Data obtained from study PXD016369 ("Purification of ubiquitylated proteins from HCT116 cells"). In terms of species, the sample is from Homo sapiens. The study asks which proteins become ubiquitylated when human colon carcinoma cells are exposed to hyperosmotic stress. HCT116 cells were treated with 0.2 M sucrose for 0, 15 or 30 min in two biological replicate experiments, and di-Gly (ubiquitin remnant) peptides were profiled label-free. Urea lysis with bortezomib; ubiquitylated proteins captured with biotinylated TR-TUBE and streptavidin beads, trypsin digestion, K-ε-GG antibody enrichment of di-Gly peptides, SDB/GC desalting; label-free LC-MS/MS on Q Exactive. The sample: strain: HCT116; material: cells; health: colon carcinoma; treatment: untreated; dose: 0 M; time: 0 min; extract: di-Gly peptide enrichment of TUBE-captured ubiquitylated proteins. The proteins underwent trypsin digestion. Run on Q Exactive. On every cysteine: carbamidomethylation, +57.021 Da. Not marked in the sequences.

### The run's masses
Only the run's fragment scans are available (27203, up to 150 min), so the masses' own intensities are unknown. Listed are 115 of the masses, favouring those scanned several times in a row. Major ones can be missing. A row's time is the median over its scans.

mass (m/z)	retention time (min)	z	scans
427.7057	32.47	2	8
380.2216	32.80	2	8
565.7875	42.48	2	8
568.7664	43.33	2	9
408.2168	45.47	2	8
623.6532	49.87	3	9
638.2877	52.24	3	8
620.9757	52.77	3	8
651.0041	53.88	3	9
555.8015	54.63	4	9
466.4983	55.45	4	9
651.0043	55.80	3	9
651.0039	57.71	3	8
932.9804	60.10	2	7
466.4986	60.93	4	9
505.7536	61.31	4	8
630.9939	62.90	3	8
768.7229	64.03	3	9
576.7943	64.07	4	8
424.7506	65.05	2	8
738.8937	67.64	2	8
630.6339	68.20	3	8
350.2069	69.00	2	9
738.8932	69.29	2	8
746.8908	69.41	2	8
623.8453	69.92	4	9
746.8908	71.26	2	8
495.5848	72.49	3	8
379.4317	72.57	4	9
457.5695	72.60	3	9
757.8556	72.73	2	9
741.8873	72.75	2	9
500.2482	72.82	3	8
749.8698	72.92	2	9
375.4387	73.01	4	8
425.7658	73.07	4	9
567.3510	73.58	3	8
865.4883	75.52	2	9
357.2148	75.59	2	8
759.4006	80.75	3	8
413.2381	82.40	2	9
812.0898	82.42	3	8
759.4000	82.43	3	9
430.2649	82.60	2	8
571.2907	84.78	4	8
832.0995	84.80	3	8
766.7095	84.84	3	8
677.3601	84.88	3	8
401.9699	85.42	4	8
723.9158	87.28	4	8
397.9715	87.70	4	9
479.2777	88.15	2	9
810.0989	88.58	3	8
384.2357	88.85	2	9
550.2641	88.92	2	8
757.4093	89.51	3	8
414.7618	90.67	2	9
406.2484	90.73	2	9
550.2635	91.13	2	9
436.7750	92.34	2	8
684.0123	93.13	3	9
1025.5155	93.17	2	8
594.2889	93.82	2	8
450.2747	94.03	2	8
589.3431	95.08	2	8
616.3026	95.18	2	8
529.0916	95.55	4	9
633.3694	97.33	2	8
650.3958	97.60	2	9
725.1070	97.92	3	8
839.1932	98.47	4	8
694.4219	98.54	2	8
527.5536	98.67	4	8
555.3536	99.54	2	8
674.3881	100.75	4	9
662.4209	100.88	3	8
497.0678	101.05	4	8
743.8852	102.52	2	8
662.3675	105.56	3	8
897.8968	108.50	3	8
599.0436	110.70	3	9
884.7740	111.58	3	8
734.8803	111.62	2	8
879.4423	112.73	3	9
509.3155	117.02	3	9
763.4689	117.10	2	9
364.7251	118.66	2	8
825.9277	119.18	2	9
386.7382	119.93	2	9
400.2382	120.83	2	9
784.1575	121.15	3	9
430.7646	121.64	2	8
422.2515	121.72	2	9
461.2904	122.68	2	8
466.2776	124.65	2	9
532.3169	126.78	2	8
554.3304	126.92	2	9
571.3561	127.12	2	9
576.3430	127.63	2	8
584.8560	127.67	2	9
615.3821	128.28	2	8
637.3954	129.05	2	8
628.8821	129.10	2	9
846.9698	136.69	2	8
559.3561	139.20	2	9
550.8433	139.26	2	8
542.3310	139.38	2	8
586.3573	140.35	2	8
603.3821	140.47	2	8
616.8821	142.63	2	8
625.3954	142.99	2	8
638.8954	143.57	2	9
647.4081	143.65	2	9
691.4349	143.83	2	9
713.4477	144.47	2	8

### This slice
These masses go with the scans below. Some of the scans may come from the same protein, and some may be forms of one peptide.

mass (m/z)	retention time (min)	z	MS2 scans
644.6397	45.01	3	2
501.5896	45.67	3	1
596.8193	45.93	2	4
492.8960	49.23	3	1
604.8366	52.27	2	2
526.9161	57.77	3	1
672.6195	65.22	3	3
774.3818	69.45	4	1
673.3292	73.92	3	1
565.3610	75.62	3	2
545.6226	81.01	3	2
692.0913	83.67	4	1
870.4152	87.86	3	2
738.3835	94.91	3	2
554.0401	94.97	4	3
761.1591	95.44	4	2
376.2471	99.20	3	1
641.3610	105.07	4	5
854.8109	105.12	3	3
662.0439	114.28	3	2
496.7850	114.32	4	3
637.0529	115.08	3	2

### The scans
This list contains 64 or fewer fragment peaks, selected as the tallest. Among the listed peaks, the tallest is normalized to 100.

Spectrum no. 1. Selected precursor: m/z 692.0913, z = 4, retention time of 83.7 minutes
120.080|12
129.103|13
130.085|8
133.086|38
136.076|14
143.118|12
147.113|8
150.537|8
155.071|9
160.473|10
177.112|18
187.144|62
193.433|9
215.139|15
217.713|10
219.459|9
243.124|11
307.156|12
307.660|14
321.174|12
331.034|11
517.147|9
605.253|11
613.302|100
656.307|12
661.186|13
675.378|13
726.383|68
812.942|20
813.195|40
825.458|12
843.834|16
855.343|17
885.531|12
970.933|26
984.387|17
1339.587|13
Possible identities:
1) RLNNDLVGSTENLLK(+114.04)EDSCTASSK	90%
Ions assigned: 147.113 (y1), 321.174 (y3), 855.343 (y8), 984.387 (y9), 1339.587 (y11), 970.933 (y17^2+), 613.302 (b5), 307.156 (b5^2+), 726.383 (b6), 825.458 (b7), 129.103 (y1-18), 130.085 (y1-17), 605.253 (y10-17^2+)

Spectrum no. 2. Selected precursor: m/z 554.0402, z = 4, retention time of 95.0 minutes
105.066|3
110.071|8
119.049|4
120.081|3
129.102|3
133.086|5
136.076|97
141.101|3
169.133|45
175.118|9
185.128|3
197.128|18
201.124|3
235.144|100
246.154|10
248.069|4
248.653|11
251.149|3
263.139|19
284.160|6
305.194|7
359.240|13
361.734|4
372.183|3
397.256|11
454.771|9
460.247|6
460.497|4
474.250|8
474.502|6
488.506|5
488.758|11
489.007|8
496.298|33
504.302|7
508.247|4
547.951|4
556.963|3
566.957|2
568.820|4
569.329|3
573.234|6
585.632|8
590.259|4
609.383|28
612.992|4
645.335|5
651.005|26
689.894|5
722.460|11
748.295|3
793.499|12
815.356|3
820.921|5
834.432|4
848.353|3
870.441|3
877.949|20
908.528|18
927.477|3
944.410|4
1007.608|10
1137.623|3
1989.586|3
Possible identities:
1) YVPVSCEK(+114.04)EVDALLHLAR	99%
Ions assigned: 175.118 (y1), 246.154 (y2), 359.240 (y3), 496.298 (y4), 248.653 (y4^2+), 609.383 (y5), 305.194 (y5^2+), 722.460 (y6), 361.734 (y6^2+), 793.499 (y7), 397.256 (y7^2+), 908.528 (y8), 454.771 (y8^2+), 1007.608 (y9), 504.302 (y9^2+), 568.820 (y10^2+), 689.894 (y11^2+), 834.432 (y13^2+), 877.949 (y14^2+), 585.632 (y14^3+), 927.477 (y15^2+), 651.005 (y16^3+), 488.506 (y16^4+), 263.139 (b2), 235.144 (a2), 169.133 (internal VP-28), 185.128 (internal AL), 197.128 (internal VP), 248.069 (internal SC), 251.149 (internal LH), 284.160 (internal PVS), 573.234 (internal PVSCE), 110.071 (imm. H), 136.076 (imm. Y), 488.758 (y16^4+ isotope), 489.007 (y16^4+ 2nd isotope)

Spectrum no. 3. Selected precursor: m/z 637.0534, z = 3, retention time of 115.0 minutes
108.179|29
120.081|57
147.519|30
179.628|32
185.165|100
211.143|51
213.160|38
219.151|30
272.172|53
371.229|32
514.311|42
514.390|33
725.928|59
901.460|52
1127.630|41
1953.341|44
Possible identities:
1) LVFVPLLLLCNIK(+114.04)PR	99%
Ions assigned: 272.172 (y2), 514.311 (y3), 371.229 (y5^2+), 901.460 (y6), 1127.630 (y8), 725.928 (y11^2+), 213.160 (b2), 185.165 (a2), 211.143 (internal PL), 120.081 (imm. F)

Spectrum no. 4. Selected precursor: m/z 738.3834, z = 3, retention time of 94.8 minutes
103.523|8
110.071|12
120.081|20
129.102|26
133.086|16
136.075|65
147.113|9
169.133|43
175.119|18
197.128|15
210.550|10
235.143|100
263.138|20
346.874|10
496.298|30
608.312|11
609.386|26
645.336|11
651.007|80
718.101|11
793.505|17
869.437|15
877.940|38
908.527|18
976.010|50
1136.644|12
Same neutral mass as scan 2, at another charge and at about the same time. The peaks in common include scan 2's b2, y1, y4, y5, y7, y8, y14^2+ and y16^3+.
Possible identities:
1) YVPVSCEK(+114.04)EVDALLHLAR	90%
Ions assigned: 175.119 (y1), 496.298 (y4), 609.386 (y5), 793.505 (y7), 908.527 (y8), 1136.644 (y10), 877.940 (y14^2+), 976.010 (y16^2+), 651.007 (y16^3+), 263.138 (b2), 869.437 (y14-17^2+), 235.143 (a2), 169.133 (internal VP-28), 197.128 (internal VP), 110.071 (imm. H), 136.075 (imm. Y)

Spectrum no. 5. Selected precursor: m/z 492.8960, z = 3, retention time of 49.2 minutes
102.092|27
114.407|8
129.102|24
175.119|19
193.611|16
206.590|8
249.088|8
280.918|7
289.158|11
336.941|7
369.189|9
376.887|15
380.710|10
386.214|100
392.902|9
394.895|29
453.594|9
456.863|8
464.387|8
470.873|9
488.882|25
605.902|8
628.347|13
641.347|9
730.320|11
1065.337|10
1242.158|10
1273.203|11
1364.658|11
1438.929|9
Possible identities:
1) TM(+15.99)EDQDLK(+114.04)PNR	99%
Ions assigned: 175.119 (y1), 289.158 (y2), 386.214 (y3), 193.611 (y3^2+), 628.347 (y4), 249.088 (b2), 369.189 (y3-17)

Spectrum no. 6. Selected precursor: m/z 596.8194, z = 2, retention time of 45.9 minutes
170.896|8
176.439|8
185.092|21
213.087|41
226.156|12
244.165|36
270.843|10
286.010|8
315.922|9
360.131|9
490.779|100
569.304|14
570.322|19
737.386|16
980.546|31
Possible identities:
1) PDPAK(+114.04)SAPAPK	90%
Ions assigned: 244.165 (y2), 570.322 (y6), 980.546 (y9), 490.779 (y9^2+), 213.087 (b2), 226.156 (y2-18), 185.092 (a2), 569.304 (internal PAK(+114.04)SA)

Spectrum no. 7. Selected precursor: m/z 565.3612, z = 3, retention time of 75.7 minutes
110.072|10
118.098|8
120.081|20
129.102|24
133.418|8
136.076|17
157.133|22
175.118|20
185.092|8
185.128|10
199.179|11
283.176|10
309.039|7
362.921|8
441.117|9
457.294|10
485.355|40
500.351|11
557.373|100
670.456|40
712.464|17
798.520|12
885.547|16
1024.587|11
Possible identities:
1) LAKKGLTPSQIGVILR	99%
Ions assigned: 175.118 (y1), 500.351 (y4), 557.373 (y5), 670.456 (y6), 798.520 (y7), 885.547 (y8), 185.128 (b2), 712.464 (b7), 157.133 (a2), 185.092 (internal PS)

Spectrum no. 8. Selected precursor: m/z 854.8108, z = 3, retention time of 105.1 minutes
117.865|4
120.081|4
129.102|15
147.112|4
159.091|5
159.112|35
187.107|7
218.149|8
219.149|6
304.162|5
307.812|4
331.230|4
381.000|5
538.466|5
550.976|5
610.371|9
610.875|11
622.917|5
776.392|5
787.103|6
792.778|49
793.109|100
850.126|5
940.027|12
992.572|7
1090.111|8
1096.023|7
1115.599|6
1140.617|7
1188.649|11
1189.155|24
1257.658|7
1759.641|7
Possible identities:
1) SVPTWLKLTSDDVKEQIYKLAK	90%
Ions assigned: 147.112 (y1), 218.149 (y2), 331.230 (y3), 992.572 (y8), 610.371 (y10^2+), 940.027 (y16^2+), 1188.649 (y20^2+), 792.778 (y20^3+), 187.107 (b2), 129.102 (y1-18), 159.112 (a2), 159.091 (imm. W), 610.875 (y10^2+ isotope), 793.109 (y20^3+ isotope), 1189.155 (y20^2+ isotope)

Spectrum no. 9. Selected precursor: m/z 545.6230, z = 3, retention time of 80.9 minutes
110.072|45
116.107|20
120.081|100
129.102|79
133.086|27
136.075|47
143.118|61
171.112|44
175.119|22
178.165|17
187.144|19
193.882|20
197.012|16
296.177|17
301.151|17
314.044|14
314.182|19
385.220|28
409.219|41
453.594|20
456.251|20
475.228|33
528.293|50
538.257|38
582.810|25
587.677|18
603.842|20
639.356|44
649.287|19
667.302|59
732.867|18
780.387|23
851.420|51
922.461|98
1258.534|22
Possible identities:
1) VASAAAK(+114.04)AALEEFSR	99%
Ions assigned: 175.119 (y1), 409.219 (y3), 538.257 (y4), 667.302 (y5), 780.387 (y6), 851.420 (y7), 922.461 (y8), 582.810 (y9^2+), 732.867 (y13^2+), 171.112 (b2), 649.287 (y5-18), 143.118 (a2), 301.151 (internal ASAA), 314.182 (internal AK(+114.04)), 385.220 (internal AAK(+114.04)), 120.081 (imm. F)

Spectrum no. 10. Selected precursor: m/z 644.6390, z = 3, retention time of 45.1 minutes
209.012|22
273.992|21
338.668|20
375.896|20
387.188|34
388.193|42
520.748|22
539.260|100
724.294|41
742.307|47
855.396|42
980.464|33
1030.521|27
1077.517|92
Possible identities:
1) SHSATNGSIPSSSSK(+114.04)NEK	55%
Ions assigned: 980.464 (y8), 1077.517 (y9), 539.260 (y9^2+), 742.307 (b8), 855.396 (b9), 724.294 (b8-18)

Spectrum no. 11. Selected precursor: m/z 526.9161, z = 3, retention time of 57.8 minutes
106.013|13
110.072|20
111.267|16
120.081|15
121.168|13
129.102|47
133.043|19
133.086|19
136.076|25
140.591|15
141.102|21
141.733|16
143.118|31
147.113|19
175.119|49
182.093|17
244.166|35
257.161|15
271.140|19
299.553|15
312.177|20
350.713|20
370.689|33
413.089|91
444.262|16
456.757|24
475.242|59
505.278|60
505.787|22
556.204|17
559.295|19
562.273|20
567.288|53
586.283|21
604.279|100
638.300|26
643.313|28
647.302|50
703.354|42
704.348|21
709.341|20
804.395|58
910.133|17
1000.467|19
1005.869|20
Possible identities:
1) DGLCSK(+114.04)TVEYHR	99%
Ions assigned: 175.119 (y1), 312.177 (y2), 475.242 (y3), 604.279 (y4), 703.354 (y5), 804.395 (y6), 567.288 (y8^2+), 647.302 (y9^2+), 586.283 (y4-18), 638.300 (y9-18^2+), 110.072 (imm. H), 133.043 (imm. C(cam)), 136.076 (imm. Y)

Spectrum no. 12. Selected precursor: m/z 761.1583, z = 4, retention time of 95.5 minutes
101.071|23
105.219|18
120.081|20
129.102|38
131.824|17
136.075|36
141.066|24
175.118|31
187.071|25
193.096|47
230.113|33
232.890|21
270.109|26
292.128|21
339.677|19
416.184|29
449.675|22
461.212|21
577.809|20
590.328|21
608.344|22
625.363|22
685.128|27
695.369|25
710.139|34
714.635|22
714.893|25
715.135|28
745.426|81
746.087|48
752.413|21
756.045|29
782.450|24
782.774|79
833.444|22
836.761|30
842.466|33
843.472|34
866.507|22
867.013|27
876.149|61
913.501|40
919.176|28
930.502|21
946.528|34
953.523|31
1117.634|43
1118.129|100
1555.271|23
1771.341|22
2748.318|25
Possible identities: none found

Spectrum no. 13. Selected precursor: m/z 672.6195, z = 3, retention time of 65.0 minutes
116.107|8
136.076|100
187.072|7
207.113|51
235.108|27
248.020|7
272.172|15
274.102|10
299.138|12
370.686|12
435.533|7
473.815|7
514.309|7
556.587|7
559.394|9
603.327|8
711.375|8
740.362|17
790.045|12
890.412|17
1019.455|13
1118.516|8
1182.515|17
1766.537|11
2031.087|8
Possible identities:
1) AYADSYYYEDGGM(+15.99)K(+114.04)PR	90%
Ions assigned: 272.172 (y2), 514.309 (y3), 890.412 (y7), 1019.455 (y8), 1182.515 (y9), 235.108 (b2), 1118.516 (y9-64), 207.113 (a2), 187.072 (internal AD), 274.102 (internal ADS), 136.076 (imm. Y)

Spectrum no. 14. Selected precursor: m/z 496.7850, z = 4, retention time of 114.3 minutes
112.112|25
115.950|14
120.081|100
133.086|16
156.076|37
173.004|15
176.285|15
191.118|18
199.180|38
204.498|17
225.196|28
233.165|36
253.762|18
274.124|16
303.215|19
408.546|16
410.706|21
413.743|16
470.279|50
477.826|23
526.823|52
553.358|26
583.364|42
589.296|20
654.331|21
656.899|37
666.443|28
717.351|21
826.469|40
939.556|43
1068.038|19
Possible identities:
1) NSSLAGAAFLLLCLLHKR	90%
Ions assigned: 303.215 (y2), 553.358 (y4), 666.443 (y5), 826.469 (y6), 413.743 (y6^2+), 939.556 (y7), 470.279 (y7^2+), 526.823 (y8^2+), 583.364 (y9^2+), 656.899 (y10^2+), 654.331 (b8-18), 274.124 (internal LC), 120.081 (imm. F)

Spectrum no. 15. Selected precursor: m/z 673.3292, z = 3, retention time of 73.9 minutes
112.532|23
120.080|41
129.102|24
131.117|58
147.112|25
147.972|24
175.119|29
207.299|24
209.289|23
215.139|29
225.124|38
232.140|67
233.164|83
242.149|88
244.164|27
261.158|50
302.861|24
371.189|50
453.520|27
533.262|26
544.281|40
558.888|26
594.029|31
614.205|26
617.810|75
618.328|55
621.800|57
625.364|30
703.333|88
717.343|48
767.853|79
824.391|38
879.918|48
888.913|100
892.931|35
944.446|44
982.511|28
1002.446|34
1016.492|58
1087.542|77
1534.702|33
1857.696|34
Possible identities:
1) IQEIEYMENHINSK(+114.04)R	99%
Ions assigned: 175.119 (y1), 618.328 (y4), 982.511 (y7), 621.800 (y9^2+), 703.333 (y10^2+), 1534.702 (y11), 767.853 (y11^2+), 824.391 (y12^2+), 888.913 (y13^2+), 242.149 (b2), 371.189 (b3), 879.918 (y13-18^2+), 225.124 (b2-17)

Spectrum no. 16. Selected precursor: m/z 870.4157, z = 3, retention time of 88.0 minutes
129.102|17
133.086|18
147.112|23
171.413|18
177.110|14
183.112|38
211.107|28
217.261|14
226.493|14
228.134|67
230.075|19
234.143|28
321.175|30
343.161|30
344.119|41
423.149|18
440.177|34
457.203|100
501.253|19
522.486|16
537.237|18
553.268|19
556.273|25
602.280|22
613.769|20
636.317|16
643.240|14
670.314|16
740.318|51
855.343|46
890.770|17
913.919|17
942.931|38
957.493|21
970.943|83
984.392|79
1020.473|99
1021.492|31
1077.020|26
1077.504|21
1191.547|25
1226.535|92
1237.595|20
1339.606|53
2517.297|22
Compared with scan 1, this peptide measures about 156.11 Da lighter. Shared peaks include scan 1's y1, y3, y8, y9, y11 and y17^2+. Moved by the same mass: scan 1's b5 to 457.203 (b4 here).
Possible identities:
1) LNNDLVGSTENLLK(+114.04)EDSCTASSK	98%
Ions assigned: 147.112 (y1), 234.143 (y2), 321.175 (y3), 740.318 (y7), 855.343 (y8), 984.392 (y9), 1226.535 (y10), 613.769 (y10^2+), 1339.606 (y11), 670.314 (y11^2+), 970.943 (y17^2+), 1020.473 (y18^2+), 1077.020 (y19^2+), 1191.547 (y21^2+), 228.134 (b2), 457.203 (b4), 129.102 (y1-18), 211.107 (b2-17), 440.177 (b4-17), 553.268 (b5-17), 230.075 (internal ND), 343.161 (internal NDL), 344.119 (internal NND)

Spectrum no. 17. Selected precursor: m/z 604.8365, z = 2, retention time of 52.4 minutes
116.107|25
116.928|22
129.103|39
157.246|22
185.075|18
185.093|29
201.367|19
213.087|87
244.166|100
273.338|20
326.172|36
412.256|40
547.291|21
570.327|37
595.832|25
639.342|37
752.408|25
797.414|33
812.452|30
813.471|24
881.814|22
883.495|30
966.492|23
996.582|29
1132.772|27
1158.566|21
Possible identities: not identified

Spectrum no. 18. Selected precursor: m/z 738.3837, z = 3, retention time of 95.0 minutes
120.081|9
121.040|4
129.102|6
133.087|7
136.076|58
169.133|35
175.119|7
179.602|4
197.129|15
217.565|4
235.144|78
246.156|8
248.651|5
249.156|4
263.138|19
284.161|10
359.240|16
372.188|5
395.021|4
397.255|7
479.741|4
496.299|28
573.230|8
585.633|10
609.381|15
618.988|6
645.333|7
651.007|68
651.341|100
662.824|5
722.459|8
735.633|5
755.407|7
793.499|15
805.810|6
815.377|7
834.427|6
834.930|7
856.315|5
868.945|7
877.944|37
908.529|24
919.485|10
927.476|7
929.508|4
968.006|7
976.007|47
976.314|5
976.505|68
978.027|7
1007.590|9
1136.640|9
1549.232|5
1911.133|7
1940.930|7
Same precursor as scan 4 and at about the same time. The peaks in common include scan 4's y4, y5, y7, y8, y10, y14^2+, y16^2+ and y16^3+.
Possible identities:
1) YVPVSCEK(+114.04)EVDALLHLAR	99%
Ions assigned: 175.119 (y1), 246.156 (y2), 359.240 (y3), 496.299 (y4), 248.651 (y4^2+), 609.381 (y5), 722.459 (y6), 793.499 (y7), 397.255 (y7^2+), 908.529 (y8), 1007.590 (y9), 1136.640 (y10), 834.427 (y13^2+), 877.944 (y14^2+), 927.476 (y15^2+), 976.007 (y16^2+), 651.007 (y16^3+), 263.138 (b2), 868.945 (y14-18^2+), 235.144 (a2), 169.133 (internal VP-28), 197.129 (internal VP), 284.161 (internal PVS), 372.188 (internal EK(+114.04)), 573.230 (internal PVSCE), 136.076 (imm. Y), 651.341 (y16^3+ isotope), 834.930 (y13^2+ isotope), 976.505 (y16^2+ isotope)

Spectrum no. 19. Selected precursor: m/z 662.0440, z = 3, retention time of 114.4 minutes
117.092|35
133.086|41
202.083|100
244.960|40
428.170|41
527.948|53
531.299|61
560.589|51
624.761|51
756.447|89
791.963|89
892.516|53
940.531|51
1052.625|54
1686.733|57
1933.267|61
Possible identities:
1) NSSLAGAAFLLLCLLHKR	60%
Ions assigned: 1052.625 (y8), 756.447 (y13^2+), 791.963 (y14^2+), 202.083 (b2)

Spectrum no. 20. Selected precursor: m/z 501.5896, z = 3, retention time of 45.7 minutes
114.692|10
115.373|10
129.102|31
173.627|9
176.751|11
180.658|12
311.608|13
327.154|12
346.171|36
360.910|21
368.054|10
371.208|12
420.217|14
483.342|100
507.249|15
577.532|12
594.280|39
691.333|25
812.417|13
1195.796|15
Possible identities:
1) TPAK(+114.04)GGVSPSSSASR	90%
Ions assigned: 420.217 (y4), 507.249 (y5), 594.280 (y6), 691.333 (y7), 346.171 (y7^2+), 812.417 (b8)

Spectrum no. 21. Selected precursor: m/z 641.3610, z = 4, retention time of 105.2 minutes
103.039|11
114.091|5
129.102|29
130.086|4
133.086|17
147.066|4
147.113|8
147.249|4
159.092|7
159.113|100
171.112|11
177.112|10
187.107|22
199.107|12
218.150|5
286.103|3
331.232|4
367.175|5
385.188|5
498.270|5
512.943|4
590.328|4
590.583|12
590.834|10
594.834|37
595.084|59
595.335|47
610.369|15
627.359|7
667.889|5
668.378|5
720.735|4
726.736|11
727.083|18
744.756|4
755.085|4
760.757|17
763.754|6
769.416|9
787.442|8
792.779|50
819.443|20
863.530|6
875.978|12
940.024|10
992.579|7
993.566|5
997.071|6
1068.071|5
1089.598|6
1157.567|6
Same neutral mass as scan 8, at another charge and at about the same time. Recurring here: scan 8's b2, y1, y2, y3, y8, y10^2+, y16^2+ and y20^3+.
Possible identities:
1) SVPTWLKLTSDDVKEQIYKLAK	99%
Ions assigned: 147.113 (y1), 218.150 (y2), 331.232 (y3), 863.530 (y7), 992.579 (y8), 610.369 (y10^2+), 667.889 (y11^2+), 512.943 (y13^3+), 819.443 (y14^2+), 875.978 (y15^2+), 940.024 (y16^2+), 1089.598 (y18^2+), 726.736 (y18^3+), 792.779 (y20^3+), 594.834 (y20^4+), 187.107 (b2), 129.102 (y1-18), 130.086 (y1-17), 159.113 (a2), 171.112 (internal PT-28), 199.107 (internal PT), 367.175 (internal PTW-18), 385.188 (internal PTW), 498.270 (internal PTWL), 159.092 (imm. W), 595.084 (y20^4+ isotope), 595.335 (y20^4+ 2nd isotope)

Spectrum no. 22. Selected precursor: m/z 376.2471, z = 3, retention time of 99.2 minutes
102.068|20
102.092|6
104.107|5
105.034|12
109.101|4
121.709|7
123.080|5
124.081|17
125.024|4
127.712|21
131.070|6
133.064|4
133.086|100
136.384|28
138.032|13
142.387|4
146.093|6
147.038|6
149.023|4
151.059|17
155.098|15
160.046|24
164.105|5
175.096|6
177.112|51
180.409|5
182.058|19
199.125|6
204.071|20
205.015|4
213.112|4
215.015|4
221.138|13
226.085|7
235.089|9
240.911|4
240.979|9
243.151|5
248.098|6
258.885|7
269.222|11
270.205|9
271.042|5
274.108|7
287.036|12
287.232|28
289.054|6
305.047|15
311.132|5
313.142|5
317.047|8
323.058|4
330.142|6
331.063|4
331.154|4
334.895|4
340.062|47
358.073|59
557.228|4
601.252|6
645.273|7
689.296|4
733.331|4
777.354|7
Possible identities: unidentified

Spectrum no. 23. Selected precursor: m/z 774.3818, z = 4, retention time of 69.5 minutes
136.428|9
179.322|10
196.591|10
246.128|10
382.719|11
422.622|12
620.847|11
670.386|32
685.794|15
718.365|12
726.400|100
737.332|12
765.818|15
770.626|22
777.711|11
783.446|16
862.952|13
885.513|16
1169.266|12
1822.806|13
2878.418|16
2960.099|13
Possible identities:
1) SPSTHK(+114.04)DLM(+15.99)ENCIPNNQLSKPDALVR	60%
Ions assigned: 670.386 (y6), 885.513 (y8), 620.847 (y11^2+), 726.400 (y13^2+), 862.952 (y15^2+), 685.794 (b11^2+), 765.818 (b12^2+), 737.332 (b18^3+)

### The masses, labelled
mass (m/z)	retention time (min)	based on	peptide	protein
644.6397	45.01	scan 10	SHSATNGSIPSSSSK(+114.04)NEK (uncertain)	MACO1, if the peptide is right
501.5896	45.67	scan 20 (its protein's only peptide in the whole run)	TPAK(+114.04)GGVSPSSSASR	DMKN (rests on one peptide)
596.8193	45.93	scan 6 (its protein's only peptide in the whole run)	PDPAK(+114.04)SAPAPK	H2BC9 (or a close relative) (rests on one peptide)
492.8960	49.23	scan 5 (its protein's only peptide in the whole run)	TM(+15.99)EDQDLK(+114.04)PNR	GTF2H2C (or a close relative) (rests on one peptide)
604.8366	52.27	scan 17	not assigned	-
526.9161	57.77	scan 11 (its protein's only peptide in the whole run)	DGLCSK(+114.04)TVEYHR	KCT2 (or a close relative) (rests on one peptide)
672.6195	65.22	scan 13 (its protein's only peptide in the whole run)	AYADSYYYEDGGM(+15.99)K(+114.04)PR	CCDC50 (rests on one peptide)
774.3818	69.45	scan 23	SPSTHK(+114.04)DLM(+15.99)ENCIPNNQLSKPDALVR (uncertain)	MACO1, if the peptide is right
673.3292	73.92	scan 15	IQEIEYMENHINSK(+114.04)R	MACO1
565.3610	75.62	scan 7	LAKKGLTPSQIGVILR	RPS13
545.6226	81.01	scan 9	VASAAAK(+114.04)AALEEFSR	SMARCC1
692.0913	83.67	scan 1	RLNNDLVGSTENLLK(+114.04)EDSCTASSK	MACO1
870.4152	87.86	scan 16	LNNDLVGSTENLLK(+114.04)EDSCTASSK	MACO1
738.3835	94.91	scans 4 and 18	YVPVSCEK(+114.04)EVDALLHLAR	KIFC1
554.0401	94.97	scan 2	YVPVSCEK(+114.04)EVDALLHLAR	KIFC1
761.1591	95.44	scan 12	not assigned	-
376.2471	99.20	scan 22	not assigned	-
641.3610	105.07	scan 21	SVPTWLKLTSDDVKEQIYKLAK	RPS13
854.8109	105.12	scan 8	SVPTWLKLTSDDVKEQIYKLAK	RPS13
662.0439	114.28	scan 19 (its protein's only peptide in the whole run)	NSSLAGAAFLLLCLLHKR (uncertain)	ABCD3, if the peptide is right (rests on one peptide)
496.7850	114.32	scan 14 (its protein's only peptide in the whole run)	NSSLAGAAFLLLCLLHKR	ABCD3 (rests on one peptide)
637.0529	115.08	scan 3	LVFVPLLLLCNIK(+114.04)PR	SLC29A1

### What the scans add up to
- Scans 1, 15 and 16: 3 peptides of Macoilin (MACO1, Q8N5G2). These scans cover residues 283-320 of its 664 residues. Scans 10 and 23 may belong here too.
- Scans 7, 8 and 21: 2 peptides of Small ribosomal subunit protein uS15 (RPS13, P62277). These scans cover residues 21-55 of its 151 residues.